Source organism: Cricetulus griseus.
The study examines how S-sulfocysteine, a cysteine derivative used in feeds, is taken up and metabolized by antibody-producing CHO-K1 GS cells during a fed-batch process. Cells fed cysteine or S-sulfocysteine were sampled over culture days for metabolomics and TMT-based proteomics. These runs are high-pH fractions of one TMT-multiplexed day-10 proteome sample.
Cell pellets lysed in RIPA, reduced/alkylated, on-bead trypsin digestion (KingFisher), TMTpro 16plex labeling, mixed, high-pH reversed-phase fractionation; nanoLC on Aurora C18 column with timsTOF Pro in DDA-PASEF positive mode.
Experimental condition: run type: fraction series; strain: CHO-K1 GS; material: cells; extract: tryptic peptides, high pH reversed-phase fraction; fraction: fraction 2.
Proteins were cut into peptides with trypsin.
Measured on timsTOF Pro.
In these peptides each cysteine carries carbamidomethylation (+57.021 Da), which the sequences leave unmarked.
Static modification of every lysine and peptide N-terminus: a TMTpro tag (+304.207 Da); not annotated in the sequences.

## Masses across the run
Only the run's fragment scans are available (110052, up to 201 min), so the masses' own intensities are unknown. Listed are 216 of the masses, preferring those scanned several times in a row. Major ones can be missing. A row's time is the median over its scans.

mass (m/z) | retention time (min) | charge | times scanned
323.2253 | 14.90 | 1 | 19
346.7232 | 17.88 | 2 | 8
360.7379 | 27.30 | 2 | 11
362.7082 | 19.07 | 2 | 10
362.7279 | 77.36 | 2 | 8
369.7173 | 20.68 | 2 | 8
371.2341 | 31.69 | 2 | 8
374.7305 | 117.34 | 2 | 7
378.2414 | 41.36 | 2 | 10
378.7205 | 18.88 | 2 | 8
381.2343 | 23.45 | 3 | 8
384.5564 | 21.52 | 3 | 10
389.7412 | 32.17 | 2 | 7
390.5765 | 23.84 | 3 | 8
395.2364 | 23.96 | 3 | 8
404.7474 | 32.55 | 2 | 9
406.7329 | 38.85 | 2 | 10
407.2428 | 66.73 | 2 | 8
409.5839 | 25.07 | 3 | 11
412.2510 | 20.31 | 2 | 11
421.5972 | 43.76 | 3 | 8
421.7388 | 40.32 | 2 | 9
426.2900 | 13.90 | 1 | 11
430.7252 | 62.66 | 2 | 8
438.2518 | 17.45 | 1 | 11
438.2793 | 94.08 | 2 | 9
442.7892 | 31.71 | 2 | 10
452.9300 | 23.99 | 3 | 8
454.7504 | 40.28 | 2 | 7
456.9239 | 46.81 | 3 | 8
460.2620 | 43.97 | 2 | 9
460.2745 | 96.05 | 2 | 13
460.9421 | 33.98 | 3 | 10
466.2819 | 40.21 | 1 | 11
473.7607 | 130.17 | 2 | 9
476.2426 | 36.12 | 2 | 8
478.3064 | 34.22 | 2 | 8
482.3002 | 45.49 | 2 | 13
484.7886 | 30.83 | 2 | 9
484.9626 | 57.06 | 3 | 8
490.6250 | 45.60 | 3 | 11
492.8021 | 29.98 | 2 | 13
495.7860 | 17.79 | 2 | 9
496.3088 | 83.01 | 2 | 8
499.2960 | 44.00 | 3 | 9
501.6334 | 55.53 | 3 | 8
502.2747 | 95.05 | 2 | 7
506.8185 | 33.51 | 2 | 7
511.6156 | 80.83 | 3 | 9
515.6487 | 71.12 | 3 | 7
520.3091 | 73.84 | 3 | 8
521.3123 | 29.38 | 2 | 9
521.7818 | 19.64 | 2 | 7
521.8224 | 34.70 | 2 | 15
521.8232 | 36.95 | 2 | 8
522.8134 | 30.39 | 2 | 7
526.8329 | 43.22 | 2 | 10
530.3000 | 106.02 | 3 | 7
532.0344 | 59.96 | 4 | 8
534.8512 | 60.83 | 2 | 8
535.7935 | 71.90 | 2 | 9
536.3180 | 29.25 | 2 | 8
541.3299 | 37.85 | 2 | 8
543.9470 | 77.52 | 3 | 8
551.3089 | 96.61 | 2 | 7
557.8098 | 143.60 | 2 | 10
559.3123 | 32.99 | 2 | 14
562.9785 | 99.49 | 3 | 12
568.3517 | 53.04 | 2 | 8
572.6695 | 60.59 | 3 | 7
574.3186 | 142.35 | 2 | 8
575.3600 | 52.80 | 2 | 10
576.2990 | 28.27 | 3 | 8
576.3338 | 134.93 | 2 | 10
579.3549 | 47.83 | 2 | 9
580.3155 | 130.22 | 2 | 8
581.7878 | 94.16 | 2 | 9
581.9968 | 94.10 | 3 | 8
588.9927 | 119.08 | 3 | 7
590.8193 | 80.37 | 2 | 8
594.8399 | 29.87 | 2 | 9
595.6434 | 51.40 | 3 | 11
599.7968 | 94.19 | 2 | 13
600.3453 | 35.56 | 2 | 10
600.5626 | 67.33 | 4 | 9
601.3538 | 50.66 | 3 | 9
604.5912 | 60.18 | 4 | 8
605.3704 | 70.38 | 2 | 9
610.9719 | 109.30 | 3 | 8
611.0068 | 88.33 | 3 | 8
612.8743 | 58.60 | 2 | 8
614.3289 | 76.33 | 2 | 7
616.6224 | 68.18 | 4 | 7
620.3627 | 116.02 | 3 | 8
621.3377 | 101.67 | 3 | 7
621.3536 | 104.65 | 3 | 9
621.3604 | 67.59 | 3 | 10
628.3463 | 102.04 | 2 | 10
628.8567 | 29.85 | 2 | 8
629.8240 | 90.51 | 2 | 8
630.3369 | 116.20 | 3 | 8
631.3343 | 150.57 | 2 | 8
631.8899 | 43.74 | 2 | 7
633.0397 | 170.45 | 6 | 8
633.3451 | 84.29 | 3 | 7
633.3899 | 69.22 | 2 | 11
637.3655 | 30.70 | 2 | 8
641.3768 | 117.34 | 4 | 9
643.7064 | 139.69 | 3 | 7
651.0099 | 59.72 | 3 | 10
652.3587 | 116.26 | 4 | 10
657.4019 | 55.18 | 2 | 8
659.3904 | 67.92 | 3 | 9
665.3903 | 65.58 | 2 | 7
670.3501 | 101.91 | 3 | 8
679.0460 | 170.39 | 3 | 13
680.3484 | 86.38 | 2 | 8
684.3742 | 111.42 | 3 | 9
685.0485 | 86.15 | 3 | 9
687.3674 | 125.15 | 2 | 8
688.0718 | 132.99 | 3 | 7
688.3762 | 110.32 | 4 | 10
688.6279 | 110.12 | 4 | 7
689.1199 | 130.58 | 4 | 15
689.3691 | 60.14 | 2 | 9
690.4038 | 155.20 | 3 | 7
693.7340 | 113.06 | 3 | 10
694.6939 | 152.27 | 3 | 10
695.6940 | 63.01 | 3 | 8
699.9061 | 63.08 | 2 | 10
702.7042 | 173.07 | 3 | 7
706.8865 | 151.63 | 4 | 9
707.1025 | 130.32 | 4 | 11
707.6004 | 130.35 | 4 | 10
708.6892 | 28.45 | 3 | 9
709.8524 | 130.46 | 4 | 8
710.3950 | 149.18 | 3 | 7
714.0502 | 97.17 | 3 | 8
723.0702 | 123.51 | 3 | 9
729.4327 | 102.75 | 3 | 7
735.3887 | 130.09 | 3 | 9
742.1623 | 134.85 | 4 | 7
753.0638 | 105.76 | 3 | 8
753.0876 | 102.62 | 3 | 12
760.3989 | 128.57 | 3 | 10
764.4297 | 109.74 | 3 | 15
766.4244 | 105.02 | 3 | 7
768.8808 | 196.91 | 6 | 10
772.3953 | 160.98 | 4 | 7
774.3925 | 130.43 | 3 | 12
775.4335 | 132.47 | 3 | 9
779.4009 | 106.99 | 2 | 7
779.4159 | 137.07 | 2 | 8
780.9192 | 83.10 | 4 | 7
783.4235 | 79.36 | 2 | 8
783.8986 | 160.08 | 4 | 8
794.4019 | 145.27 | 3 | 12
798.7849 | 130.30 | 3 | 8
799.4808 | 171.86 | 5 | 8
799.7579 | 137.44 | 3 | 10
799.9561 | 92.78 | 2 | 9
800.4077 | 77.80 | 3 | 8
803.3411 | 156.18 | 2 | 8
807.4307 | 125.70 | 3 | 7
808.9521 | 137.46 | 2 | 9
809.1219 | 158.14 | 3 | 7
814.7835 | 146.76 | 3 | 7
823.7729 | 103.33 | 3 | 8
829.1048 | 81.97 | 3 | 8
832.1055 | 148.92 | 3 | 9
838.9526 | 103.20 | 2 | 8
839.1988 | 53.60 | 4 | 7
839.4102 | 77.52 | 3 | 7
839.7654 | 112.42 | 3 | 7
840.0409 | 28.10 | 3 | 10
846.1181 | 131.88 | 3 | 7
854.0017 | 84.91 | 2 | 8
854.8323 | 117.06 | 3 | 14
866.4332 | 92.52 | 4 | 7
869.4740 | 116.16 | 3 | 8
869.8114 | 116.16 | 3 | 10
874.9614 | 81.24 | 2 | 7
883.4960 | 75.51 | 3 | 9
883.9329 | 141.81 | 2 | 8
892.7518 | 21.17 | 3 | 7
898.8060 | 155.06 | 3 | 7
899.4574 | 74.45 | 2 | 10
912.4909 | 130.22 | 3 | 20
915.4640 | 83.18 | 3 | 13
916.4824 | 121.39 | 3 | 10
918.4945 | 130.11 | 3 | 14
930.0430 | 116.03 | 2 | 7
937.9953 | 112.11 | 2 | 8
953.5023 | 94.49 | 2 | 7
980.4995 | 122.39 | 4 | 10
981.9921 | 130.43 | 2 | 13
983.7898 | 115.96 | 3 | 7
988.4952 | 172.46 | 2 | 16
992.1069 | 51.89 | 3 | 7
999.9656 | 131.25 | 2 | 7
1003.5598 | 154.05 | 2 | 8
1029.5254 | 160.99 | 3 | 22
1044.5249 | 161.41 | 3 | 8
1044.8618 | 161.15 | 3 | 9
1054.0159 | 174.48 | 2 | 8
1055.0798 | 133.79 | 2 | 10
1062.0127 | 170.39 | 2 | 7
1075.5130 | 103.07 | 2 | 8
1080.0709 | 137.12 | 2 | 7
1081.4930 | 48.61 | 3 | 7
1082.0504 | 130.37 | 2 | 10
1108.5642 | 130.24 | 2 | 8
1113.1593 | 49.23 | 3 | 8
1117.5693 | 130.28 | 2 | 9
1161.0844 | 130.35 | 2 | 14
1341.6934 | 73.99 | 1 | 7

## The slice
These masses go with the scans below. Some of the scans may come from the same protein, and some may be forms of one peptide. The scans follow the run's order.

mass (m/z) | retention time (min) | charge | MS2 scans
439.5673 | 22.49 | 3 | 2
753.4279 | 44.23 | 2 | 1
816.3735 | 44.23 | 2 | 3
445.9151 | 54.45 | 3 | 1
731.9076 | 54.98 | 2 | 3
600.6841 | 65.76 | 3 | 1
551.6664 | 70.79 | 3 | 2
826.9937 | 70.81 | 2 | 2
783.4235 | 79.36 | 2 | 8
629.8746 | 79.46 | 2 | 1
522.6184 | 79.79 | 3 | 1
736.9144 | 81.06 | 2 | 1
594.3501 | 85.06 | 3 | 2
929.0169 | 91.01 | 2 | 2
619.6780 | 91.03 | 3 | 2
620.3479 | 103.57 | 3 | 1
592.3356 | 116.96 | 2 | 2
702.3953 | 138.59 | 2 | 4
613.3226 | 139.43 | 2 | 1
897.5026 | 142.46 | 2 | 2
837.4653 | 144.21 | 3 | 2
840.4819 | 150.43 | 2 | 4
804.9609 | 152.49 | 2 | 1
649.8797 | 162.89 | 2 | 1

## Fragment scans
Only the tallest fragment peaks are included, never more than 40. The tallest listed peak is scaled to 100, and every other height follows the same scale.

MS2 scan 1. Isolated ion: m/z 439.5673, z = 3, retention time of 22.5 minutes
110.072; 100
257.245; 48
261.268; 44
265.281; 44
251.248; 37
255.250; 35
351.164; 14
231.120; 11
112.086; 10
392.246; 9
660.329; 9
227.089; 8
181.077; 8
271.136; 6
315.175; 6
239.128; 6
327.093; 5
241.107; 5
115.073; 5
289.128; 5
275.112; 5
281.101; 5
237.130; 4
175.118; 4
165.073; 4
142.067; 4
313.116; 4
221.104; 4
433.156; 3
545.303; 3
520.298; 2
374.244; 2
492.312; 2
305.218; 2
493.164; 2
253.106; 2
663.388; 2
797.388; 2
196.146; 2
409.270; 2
Peptide: SQHDEQLR
Probability correct: 0.98
Source protein: Lamin-B2 (Lmnb2, A0A9J7G319)
Annotated peaks: 110.072 [immonium H], 112.086 [immonium R-17], 175.118 [y1], 392.246 [b1], 492.312 [a2], 520.298 [b2], 545.303 [y4], 660.329 [y5], 797.388 [y6]

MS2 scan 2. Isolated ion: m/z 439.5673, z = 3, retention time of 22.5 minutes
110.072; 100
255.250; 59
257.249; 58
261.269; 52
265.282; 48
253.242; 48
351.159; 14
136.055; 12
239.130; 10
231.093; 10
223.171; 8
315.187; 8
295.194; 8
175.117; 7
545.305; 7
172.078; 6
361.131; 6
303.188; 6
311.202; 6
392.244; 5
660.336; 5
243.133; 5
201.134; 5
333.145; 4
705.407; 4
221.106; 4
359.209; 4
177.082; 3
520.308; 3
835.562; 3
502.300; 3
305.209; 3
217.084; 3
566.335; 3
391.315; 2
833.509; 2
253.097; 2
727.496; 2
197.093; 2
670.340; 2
Same precursor as scan 1 and at about the same time. Shared peaks include scan 1's b1, b2, y1, y4 and y5.
Peptide: SQHDEQLR
Probability correct: 0.98
Source protein: Lamin-B2 (Lmnb2, A0A9J7G319)
Annotated peaks: 110.072 [immonium H], 175.117 [y1], 392.244 [b1], 502.300 [b2-18], 520.308 [b2], 545.305 [y4], 660.336 [y5]

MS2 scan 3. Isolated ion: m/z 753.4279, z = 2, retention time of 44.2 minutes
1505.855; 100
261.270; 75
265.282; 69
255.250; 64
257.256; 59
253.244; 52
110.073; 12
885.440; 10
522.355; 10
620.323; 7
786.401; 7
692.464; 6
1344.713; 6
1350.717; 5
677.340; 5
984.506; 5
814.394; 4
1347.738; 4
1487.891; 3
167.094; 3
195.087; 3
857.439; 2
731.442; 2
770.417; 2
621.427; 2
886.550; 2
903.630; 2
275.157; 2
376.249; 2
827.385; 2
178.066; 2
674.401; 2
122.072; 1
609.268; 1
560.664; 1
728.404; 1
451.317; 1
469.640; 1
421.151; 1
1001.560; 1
Peptide: AEDGHAVAK
Probability correct: 0.90
Source protein: Lamin-B2 (Lmnb2, A0A9J7G319)
Annotated peaks: 110.073 [immonium H], 376.249 [b1], 451.317 [y1], 522.355 [y2], 620.323 [b3], 621.427 [y3], 677.340 [b4], 692.464 [y4], 786.401 [a5], 814.394 [b5], 857.439 [a6], 885.440 [b6], 886.550 [y6], 984.506 [b7], 1001.560 [y7], 1505.855 [precursor]

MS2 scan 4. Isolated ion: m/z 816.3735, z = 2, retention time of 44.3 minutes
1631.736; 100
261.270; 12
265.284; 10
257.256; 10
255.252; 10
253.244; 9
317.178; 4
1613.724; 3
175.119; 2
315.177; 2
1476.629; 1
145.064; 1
Peptide: SQSSWGCGESSR
Probability correct: 0.60
Source protein: Lamin-B2 (Lmnb2, A0A9J7G319), if the peptide is right
Annotated peaks: 175.119 [y1], 1631.736 [precursor]

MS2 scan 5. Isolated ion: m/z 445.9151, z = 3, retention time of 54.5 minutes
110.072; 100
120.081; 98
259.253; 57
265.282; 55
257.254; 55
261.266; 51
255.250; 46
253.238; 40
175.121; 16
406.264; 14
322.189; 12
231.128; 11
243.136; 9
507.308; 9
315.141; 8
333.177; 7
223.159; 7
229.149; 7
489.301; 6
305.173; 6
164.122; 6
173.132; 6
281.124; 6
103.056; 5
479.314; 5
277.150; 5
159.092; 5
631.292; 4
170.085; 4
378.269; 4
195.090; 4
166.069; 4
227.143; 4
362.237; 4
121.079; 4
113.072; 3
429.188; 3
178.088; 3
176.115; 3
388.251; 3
Peptide: TTVVHGDFR
Probability correct: 0.98
Source protein: aldehyde dehydrogenase (NAD(+)) (H671_4g11405, A0A061IA65)
Annotated peaks: 110.072 [immonium H], 120.081 [immonium F], 175.121 [y1], 277.150 [y7^3], 322.189 [y2], 378.269 [a1], 406.264 [b1], 479.314 [a2], 489.301 [b2-18], 507.308 [b2], 631.292 [y5]

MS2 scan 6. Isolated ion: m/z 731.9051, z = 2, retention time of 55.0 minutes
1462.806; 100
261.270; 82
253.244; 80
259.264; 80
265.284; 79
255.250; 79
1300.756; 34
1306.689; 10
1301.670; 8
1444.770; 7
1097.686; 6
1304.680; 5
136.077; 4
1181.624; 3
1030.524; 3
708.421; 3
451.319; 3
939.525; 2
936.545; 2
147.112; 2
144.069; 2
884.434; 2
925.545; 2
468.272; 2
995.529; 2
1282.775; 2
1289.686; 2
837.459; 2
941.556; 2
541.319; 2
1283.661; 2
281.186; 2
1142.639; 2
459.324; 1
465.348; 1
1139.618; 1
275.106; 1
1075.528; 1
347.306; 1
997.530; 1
Peptide: YGTEEQK
Probability correct: 0.90
Source protein: aldehyde dehydrogenase (NAD(+)) (H671_4g11405, A0A061IA65)
Annotated peaks: 136.077 [immonium Y], 451.319 [y1], 468.272 [b1], 708.421 [y3], 837.459 [y4], 884.434 [b5], 995.529 [y6], 1462.806 [precursor]

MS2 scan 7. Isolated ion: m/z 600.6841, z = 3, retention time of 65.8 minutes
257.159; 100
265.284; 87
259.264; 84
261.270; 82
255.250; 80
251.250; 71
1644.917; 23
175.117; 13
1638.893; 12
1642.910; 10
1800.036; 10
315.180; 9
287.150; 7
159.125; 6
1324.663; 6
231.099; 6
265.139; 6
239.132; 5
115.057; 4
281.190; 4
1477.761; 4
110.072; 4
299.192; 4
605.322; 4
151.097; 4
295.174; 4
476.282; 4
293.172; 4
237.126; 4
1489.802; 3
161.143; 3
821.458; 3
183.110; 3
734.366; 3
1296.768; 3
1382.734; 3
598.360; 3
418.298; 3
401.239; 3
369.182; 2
Peptide: ISEKEEVTTR
Probability correct: 0.90
Source protein: Lamin-B2 (Lmnb2, A0A9J7G319)
Annotated peaks: 175.117 [y1], 418.298 [b1], 476.282 [y4], 598.360 [b5^2], 605.322 [y5], 734.366 [y6], 1382.734 [y9], 1800.036 [precursor]

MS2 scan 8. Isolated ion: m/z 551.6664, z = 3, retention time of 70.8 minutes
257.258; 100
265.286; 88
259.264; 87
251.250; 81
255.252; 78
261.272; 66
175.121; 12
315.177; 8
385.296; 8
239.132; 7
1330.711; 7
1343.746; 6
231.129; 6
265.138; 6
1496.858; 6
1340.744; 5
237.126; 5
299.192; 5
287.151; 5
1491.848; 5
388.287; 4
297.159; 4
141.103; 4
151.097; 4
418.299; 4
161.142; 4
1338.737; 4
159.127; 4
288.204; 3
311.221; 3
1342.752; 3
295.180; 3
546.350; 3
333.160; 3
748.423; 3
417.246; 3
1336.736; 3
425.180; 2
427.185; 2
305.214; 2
Peptide: LQEKEELR
Probability correct: 0.90
Source protein: Lamin-B2 (Lmnb2, A0A9J7G319)
Annotated peaks: 175.121 [y1], 265.138 [y4-17^2], 288.204 [y2], 305.214 [tag ion], 417.246 [y3], 418.299 [b1], 546.350 [b2]

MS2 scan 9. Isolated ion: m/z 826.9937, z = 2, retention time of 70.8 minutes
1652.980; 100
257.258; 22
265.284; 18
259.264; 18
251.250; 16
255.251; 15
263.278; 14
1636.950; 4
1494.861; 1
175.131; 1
Peptide: LQEKEELR
Probability correct: 0.60
Source protein: Lamin-B2 (Lmnb2, A0A9J7G319), if the peptide is right
Annotated peaks: 1652.980 [precursor]

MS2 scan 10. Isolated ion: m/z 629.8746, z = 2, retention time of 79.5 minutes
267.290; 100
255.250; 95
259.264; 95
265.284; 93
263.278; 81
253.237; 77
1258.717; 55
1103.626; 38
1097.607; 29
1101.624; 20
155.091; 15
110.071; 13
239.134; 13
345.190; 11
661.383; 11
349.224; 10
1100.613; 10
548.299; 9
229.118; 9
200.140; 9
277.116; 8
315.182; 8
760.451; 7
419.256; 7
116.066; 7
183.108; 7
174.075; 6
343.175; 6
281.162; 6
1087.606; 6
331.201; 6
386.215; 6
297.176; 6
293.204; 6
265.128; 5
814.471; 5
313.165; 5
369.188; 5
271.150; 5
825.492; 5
Peptide: ENIVLGPGR
Probability correct: 0.90
Source protein: aldehyde dehydrogenase (NAD(+)) (H671_4g11405, A0A061IA65)
Annotated peaks: 369.188 [y4-17], 386.215 [y4], 548.299 [b2], 661.383 [b3], 760.451 [b4], 825.492 [y8]

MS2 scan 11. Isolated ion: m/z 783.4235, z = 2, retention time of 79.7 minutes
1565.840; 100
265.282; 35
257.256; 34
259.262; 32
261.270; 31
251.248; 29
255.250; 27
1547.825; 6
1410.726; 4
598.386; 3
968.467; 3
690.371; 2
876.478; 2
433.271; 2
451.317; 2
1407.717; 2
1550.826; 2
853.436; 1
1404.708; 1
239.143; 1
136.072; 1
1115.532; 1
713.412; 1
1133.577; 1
Peptide: QQEYDFK
Probability correct: 0.90
Source protein: Lamin-B2 (Lmnb2, A0A9J7G319)
Annotated peaks: 433.271 [b1], 451.317 [y1], 598.386 [y2], 690.371 [b3], 713.412 [y3], 853.436 [b4], 876.478 [y4], 968.467 [b5], 1115.532 [b6], 1133.577 [y6], 1565.840 [precursor]

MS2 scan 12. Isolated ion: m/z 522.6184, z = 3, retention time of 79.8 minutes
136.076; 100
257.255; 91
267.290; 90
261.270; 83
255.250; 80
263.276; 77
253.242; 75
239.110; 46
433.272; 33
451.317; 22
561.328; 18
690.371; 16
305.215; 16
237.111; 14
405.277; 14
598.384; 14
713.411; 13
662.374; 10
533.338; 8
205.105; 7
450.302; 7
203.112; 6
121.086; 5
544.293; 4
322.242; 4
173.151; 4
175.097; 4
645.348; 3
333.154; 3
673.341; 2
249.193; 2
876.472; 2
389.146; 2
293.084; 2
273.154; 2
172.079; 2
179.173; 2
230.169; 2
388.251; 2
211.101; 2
The same neutral mass as scan 11, at another charge and at about the same time. Recurring here: that scan's b1, b3, y1, y2, y3 and y4.
Peptide: QQEYDFK
Probability correct: 0.99
Source protein: Lamin-B2 (Lmnb2, A0A9J7G319)
Annotated peaks: 136.076 [immonium Y], 305.215 [tag ion], 405.277 [a1], 433.272 [b1], 451.317 [y1], 533.338 [a2], 561.328 [b2], 598.384 [y2], 662.374 [a3], 673.341 [b3-17], 690.371 [b3], 713.411 [y3], 876.472 [y4]

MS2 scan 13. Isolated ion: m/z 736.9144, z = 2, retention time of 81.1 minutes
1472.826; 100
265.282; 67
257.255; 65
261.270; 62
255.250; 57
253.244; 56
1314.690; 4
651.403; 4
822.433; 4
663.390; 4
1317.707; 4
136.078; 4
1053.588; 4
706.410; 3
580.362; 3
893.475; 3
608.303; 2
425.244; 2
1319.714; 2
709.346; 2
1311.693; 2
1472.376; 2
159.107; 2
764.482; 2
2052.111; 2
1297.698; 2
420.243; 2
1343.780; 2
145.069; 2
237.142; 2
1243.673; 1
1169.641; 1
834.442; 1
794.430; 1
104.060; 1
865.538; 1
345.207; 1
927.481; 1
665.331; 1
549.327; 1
Peptide: DGMTIAKE
Probability correct: 0.90
Source protein: aldehyde dehydrogenase (NAD(+)) (H671_4g11405, A0A061IA65)
Annotated peaks: 420.243 [b1], 580.362 [y2], 608.303 [b3], 651.403 [y3], 663.390 [b7^2], 709.346 [b4], 764.482 [y4], 822.433 [b5], 865.538 [y5], 893.475 [b6], 1053.588 [y7], 1472.826 [precursor]

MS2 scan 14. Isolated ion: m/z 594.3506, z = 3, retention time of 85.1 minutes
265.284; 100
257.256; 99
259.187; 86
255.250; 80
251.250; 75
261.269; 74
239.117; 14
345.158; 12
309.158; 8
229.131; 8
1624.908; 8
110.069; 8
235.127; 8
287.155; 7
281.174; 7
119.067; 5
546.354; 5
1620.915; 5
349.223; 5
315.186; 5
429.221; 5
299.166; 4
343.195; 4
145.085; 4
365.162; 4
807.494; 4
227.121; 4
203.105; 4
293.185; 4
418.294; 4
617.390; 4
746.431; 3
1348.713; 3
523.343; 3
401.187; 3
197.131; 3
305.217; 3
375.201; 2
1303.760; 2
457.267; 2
Peptide: LQAELDEARK
Probability correct: 0.70
Source protein: Lamin-B2 (Lmnb2, A0A9J7G319), if the peptide is right
Annotated peaks: 418.294 [b1], 546.354 [b2], 617.390 [b3], 746.431 [b4], 807.494 [y4]

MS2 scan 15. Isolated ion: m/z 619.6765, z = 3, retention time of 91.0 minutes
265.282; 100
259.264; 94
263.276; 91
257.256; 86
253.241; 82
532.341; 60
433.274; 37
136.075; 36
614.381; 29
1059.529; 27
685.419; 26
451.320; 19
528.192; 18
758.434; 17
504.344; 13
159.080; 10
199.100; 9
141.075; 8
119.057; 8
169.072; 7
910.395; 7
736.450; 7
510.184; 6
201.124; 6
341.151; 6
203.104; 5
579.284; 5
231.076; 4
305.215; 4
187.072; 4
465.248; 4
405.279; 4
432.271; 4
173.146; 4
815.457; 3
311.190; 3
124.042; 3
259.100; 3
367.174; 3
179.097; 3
Peptide: QVPEGEDIAYK
Probability correct: 0.99
Source protein: Lamin-B2 (Lmnb2, A0A9J7G319)
Annotated peaks: 136.075 [immonium Y], 305.215 [tag ion], 405.279 [a1], 433.274 [b1], 451.320 [y1], 504.344 [a2], 528.192 [int(PEGED)], 532.341 [b2], 614.381 [y2], 685.419 [y3], 758.434 [b4], 815.457 [b5], 1059.529 [b7]

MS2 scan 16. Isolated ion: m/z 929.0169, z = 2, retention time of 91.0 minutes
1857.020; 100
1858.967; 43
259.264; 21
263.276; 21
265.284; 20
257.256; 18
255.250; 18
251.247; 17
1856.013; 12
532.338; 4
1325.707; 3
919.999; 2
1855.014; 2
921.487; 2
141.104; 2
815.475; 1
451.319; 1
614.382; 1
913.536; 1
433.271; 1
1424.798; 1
The same neutral mass as scan 15, at another charge and at about the same time. Recurring here: that scan's b1, b2, y1 and y2.
Peptide: QVPEGEDIAYK
Probability correct: 0.90
Source protein: Lamin-B2 (Lmnb2, A0A9J7G319)
Annotated peaks: 433.271 [b1], 451.319 [y1], 532.338 [b2], 614.382 [y2], 913.536 [y5], 919.999 [precursor-18^2], 1325.707 [y9], 1857.020 [precursor]

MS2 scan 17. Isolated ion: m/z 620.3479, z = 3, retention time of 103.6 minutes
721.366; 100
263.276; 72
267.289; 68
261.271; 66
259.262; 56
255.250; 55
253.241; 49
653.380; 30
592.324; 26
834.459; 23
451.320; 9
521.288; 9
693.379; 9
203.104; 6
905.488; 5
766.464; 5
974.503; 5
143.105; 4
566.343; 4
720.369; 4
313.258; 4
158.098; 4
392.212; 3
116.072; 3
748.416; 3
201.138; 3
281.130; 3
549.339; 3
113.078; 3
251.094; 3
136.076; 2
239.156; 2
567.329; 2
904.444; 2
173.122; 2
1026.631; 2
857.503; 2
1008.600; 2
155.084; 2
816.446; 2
Peptide: SEAELASTLSDK
Probability correct: 0.99
Source protein: Lamin-B2 (Lmnb2, A0A9J7G319)
Annotated peaks: 451.320 [y1], 521.288 [b2], 566.343 [y2], 592.324 [b3], 653.380 [y3], 721.366 [b4], 766.464 [y4], 816.446 [b5-18], 834.459 [b5], 905.488 [b6], 974.503 [b7-18]

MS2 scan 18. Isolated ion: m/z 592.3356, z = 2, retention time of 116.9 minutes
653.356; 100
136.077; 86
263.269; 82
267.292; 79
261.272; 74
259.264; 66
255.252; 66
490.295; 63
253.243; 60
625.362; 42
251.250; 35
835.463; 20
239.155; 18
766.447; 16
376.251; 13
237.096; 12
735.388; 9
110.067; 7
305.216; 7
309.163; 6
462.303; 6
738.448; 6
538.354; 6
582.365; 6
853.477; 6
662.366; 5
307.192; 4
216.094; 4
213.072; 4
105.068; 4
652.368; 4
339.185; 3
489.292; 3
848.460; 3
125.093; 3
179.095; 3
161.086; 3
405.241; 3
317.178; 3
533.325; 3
Peptide: ANYLSQAL
Probability correct: 0.95
Source protein: aldehyde dehydrogenase (NAD(+)) (H671_4g11405, A0A061IA65)
Annotated peaks: 136.077 [immonium Y], 305.216 [tag ion], 376.251 [b1], 462.303 [a2], 490.295 [b2], 625.362 [a3], 653.356 [b3], 738.448 [a4], 766.447 [b4], 835.463 [b5-18], 853.477 [b5]

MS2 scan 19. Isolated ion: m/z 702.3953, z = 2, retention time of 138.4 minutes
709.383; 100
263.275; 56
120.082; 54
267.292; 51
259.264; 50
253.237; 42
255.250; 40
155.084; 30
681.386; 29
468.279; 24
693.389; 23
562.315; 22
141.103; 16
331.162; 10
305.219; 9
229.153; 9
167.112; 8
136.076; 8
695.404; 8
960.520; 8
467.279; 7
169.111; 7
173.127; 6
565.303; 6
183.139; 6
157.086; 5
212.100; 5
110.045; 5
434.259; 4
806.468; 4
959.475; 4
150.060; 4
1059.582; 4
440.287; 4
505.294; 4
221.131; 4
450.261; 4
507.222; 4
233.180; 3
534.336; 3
Peptide: EAGFPPGVVNI
Probability correct: 0.98
Source protein: aldehyde dehydrogenase (NAD(+)) (H671_4g11405, A0A061IA65)
Annotated peaks: 120.082 [immonium F], 434.259 [b1], 505.294 [b2], 562.315 [b3], 681.386 [a4], 693.389 [precursor-18^2], 695.404 [y7], 709.383 [b4], 960.520 [b7], 1059.582 [b8]

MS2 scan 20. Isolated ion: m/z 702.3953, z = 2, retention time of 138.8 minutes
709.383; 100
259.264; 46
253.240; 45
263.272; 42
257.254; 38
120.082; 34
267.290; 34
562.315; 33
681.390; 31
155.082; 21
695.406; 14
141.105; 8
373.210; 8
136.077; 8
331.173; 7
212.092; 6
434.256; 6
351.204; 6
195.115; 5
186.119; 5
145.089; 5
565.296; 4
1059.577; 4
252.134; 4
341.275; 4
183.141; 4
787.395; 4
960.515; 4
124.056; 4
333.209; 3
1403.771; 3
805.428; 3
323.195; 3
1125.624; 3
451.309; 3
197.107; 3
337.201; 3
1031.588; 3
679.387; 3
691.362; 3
Same precursor as scan 19 and at about the same time. Shared peaks include that scan's b1, b3, b4, b7, b8 and y7.
Peptide: EAGFPPGVVNI
Probability correct: 0.98
Source protein: aldehyde dehydrogenase (NAD(+)) (H671_4g11405, A0A061IA65)
Annotated peaks: 120.082 [immonium F], 252.134 [int(PPG)], 351.204 [int(PPGV)], 434.256 [b1], 562.315 [b3], 681.390 [a4], 695.406 [y7], 709.383 [b4], 960.515 [b7], 1031.588 [a8], 1059.577 [b8]

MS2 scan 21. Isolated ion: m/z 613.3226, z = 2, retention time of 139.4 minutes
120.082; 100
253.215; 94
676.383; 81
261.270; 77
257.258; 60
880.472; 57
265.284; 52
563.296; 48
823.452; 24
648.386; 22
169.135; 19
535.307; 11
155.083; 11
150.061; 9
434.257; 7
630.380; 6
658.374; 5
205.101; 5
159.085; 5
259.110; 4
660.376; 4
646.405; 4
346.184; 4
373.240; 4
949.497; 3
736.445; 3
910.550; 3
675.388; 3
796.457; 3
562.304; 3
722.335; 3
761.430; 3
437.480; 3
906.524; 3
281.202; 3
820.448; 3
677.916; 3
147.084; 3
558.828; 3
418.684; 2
Peptide: EEIFGPVM
Probability correct: 0.98
Source protein: aldehyde dehydrogenase (NAD(+)) (H671_4g11405, A0A061IA65)
Annotated peaks: 120.082 [immonium F], 150.061 [y1], 155.083 [int(GP)], 346.184 [y3], 434.257 [b1], 535.307 [a2], 563.296 [b2], 648.386 [a3], 658.374 [b3-18], 676.383 [b3], 823.452 [b4], 880.472 [b5]

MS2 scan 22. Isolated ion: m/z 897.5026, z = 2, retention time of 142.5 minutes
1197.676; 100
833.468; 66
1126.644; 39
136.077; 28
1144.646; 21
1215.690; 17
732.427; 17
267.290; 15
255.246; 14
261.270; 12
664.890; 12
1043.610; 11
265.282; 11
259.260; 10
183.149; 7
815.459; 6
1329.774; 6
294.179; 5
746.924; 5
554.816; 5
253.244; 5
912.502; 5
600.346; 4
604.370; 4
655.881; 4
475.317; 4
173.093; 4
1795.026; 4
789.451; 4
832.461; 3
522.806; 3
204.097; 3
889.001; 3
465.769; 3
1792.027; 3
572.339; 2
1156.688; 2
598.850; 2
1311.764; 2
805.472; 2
Peptide: VAEQTPLTALYVAN
Probability correct: 0.99
Source protein: aldehyde dehydrogenase (NAD(+)) (H671_4g11405, A0A061IA65)
Annotated peaks: 136.077 [immonium Y], 173.093 [int(TA)], 204.097 [y2], 475.317 [b2], 604.370 [b3], 732.427 [b4], 805.472 [a5], 815.459 [b5-18], 833.468 [b5], 889.001 [precursor-17^2], 912.502 [b6-18], 1043.610 [b7], 1126.644 [b8-18], 1144.646 [b8], 1197.676 [b9-18], 1215.690 [b9], 1311.764 [b10-17]

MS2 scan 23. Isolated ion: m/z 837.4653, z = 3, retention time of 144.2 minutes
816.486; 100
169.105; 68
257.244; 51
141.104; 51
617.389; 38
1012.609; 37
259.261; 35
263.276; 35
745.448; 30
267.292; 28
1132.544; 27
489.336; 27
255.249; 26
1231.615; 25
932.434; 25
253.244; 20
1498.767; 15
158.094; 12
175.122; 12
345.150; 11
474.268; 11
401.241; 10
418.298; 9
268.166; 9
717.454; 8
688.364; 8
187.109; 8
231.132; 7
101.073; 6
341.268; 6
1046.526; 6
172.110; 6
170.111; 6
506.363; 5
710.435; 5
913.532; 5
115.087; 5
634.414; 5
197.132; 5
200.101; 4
Peptide: LAQQAPVPAVVSIDEVDLEGR
Probability correct: 0.99
Source protein: Lamin-B2 (Lmnb2, A0A9J7G319)
Annotated peaks: 158.094 [y1-17], 175.122 [y1], 187.109 [int(VS)], 200.101 [int(AQ)], 268.166 [int(APV)], 418.298 [b1], 474.268 [y4], 489.336 [b2], 617.389 [b3], 688.364 [y6], 717.454 [a4], 745.448 [b4], 816.486 [b5], 913.532 [b6], 932.434 [y8], 1012.609 [b7], 1132.544 [y10], 1231.615 [y11], 1498.767 [y14]

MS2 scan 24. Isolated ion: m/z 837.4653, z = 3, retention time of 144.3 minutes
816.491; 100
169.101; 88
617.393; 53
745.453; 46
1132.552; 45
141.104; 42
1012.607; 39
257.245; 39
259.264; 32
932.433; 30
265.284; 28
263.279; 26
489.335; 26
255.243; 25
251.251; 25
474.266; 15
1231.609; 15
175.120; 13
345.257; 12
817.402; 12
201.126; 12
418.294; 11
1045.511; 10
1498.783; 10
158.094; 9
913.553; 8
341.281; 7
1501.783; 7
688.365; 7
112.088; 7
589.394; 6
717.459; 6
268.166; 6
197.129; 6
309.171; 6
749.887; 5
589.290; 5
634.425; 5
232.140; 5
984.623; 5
Same precursor as scan 23 and at about the same time. The peaks in common include scan 23's b7, y1, y4, y6, y8, y10, y11 and y14.
Peptide: LAQQAPVPAVVSIDEVDLEGR
Probability correct: 0.99
Source protein: Lamin-B2 (Lmnb2, A0A9J7G319)
Annotated peaks: 112.088 [immonium R-17], 158.094 [y1-17], 175.120 [y1], 197.129 [int(PV)], 232.140 [y2], 268.166 [int(APV)], 418.294 [b1], 474.266 [y4], 489.335 [b2], 589.290 [y5], 589.394 [a3], 617.393 [b3], 688.365 [y6], 717.459 [a4], 745.453 [b4], 749.887 [y14^2], 816.491 [b5], 817.402 [y7], 913.553 [b6], 932.433 [y8], 1012.607 [b7], 1045.511 [y9], 1132.552 [y10], 1231.609 [y11], 1498.783 [y14]

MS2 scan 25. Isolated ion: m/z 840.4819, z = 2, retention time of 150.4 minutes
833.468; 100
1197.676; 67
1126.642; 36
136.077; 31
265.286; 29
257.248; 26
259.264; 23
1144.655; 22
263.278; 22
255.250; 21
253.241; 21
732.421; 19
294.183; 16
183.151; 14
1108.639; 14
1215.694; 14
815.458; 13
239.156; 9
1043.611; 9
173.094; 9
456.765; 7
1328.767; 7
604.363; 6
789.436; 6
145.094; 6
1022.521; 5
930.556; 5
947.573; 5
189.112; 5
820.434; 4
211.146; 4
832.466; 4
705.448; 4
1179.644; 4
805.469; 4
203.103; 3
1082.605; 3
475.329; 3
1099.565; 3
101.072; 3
Against scan 22, the neutral mass is about 114.04 Da lighter. Shared peaks include that scan's b3, b4, b5, b7, b8 and b9.
Peptide: VAEQTPLTALYVA
Probability correct: 0.99
Source protein: aldehyde dehydrogenase (NAD(+)) (H671_4g11405, A0A061IA65)
Annotated peaks: 101.072 [immonium Q], 136.077 [immonium Y], 173.094 [int(TA)], 183.151 [int(PL-28)], 211.146 [int(PL)], 604.363 [b3], 732.421 [b4], 805.469 [a5], 815.458 [b5-18], 833.468 [b5], 1043.611 [b7], 1126.642 [b8-18], 1144.655 [b8], 1197.676 [b9-18], 1215.694 [b9], 1328.767 [b10]

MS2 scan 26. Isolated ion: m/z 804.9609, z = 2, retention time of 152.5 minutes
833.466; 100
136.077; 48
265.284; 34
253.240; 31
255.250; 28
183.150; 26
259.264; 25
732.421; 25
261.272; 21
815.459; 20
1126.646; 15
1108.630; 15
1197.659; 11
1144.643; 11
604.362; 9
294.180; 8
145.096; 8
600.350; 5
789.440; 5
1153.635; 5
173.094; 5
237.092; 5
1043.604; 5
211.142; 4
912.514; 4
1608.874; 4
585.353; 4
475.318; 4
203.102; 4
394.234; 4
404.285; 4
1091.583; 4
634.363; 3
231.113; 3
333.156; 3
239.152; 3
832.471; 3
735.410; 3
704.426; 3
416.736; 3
Against scan 25, this peptide measures about 71.04 Da lighter. Recurring here: scan 25's b3, b4, b5, b7 and b8.
Peptide: VAEQTPLTALYV
Probability correct: 0.99
Source protein: aldehyde dehydrogenase (NAD(+)) (H671_4g11405, A0A061IA65)
Annotated peaks: 136.077 [immonium Y], 183.150 [int(PL-28)], 211.142 [int(PL)], 394.234 [y3], 404.285 [b1], 475.318 [b2], 604.362 [b3], 704.426 [a4], 732.421 [b4], 815.459 [b5-18], 833.466 [b5], 912.514 [b6-18], 1043.604 [b7], 1126.646 [b8-18], 1144.643 [b8]

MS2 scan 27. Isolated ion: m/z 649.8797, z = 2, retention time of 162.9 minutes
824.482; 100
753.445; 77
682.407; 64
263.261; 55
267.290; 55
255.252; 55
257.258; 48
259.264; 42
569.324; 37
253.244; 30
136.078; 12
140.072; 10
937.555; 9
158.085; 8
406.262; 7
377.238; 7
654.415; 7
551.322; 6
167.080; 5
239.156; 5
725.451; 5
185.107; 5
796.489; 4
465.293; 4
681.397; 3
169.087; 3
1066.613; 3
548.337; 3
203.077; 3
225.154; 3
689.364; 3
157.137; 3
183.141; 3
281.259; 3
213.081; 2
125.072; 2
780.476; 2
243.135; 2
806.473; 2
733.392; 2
Peptide: TYLAALETL
Probability correct: 0.99
Source protein: aldehyde dehydrogenase (NAD(+)) (H671_4g11405, A0A061IA65)
Annotated peaks: 136.078 [immonium Y], 243.135 [int(LE)], 406.262 [b1], 569.324 [b2], 654.415 [a3], 682.407 [b3], 725.451 [a4], 753.445 [b4], 796.489 [a5], 806.473 [b5-18], 824.482 [b5], 1066.613 [b7]

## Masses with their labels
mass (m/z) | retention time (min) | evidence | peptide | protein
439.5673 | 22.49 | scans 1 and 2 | SQHDEQLR | Lmnb2
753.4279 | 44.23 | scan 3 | AEDGHAVAK | Lmnb2
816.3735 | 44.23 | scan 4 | SQSSWGCGESSR (uncertain) | Lmnb2, if the peptide is right
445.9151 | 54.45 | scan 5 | TTVVHGDFR | aldehyde dehydrogenase (NAD(+)) (A0A061IA65)
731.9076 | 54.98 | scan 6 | YGTEEQK | aldehyde dehydrogenase (NAD(+)) (A0A061IA65)
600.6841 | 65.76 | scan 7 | ISEKEEVTTR | Lmnb2
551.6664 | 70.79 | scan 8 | LQEKEELR | Lmnb2
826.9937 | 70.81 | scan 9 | LQEKEELR (uncertain) | Lmnb2, if the peptide is right
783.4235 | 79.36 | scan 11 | QQEYDFK | Lmnb2
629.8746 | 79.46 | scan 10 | ENIVLGPGR | aldehyde dehydrogenase (NAD(+)) (A0A061IA65)
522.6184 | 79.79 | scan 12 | QQEYDFK | Lmnb2
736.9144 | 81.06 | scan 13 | DGMTIAKE | aldehyde dehydrogenase (NAD(+)) (A0A061IA65)
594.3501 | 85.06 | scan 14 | LQAELDEARK (uncertain) | Lmnb2, if the peptide is right
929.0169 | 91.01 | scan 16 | QVPEGEDIAYK | Lmnb2
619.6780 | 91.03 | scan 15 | QVPEGEDIAYK | Lmnb2
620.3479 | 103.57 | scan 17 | SEAELASTLSDK | Lmnb2
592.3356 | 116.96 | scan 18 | ANYLSQAL | aldehyde dehydrogenase (NAD(+)) (A0A061IA65)
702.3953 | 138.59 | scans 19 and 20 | EAGFPPGVVNI | aldehyde dehydrogenase (NAD(+)) (A0A061IA65)
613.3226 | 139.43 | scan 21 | EEIFGPVM | aldehyde dehydrogenase (NAD(+)) (A0A061IA65)
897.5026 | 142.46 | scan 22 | VAEQTPLTALYVAN | aldehyde dehydrogenase (NAD(+)) (A0A061IA65)
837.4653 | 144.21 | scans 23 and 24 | LAQQAPVPAVVSIDEVDLEGR | Lmnb2
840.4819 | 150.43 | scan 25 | VAEQTPLTALYVA | aldehyde dehydrogenase (NAD(+)) (A0A061IA65)
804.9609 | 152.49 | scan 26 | VAEQTPLTALYV | aldehyde dehydrogenase (NAD(+)) (A0A061IA65)
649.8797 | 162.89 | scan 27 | TYLAALETL | aldehyde dehydrogenase (NAD(+)) (A0A061IA65)

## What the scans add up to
- Scans 1, 2, 3, 7, 8, 11, 12, 15, 16, 17, 23 and 24: 8 peptides of Lamin-B2 (Lmnb2, A0A9J7G319). These scans cover residues 79-86, 113-122, 194-205, 222-230, 284-290, 300-307, 498-518 and 540-550 of its 659 residues. Scans 4, 9 and 14 may belong here too.
- Scans 5, 6, 10, 13, 18, 19, 20, 21, 22, 25, 26 and 27: 11 peptides of aldehyde dehydrogenase (NAD(+)) (H671_4g11405, A0A061IA65). These scans cover residues 457-465, 770-776, 897-905, 1066-1074, 1159-1172, 1176-1186, 1357-1371 and 1405-1412 of its 2661 residues.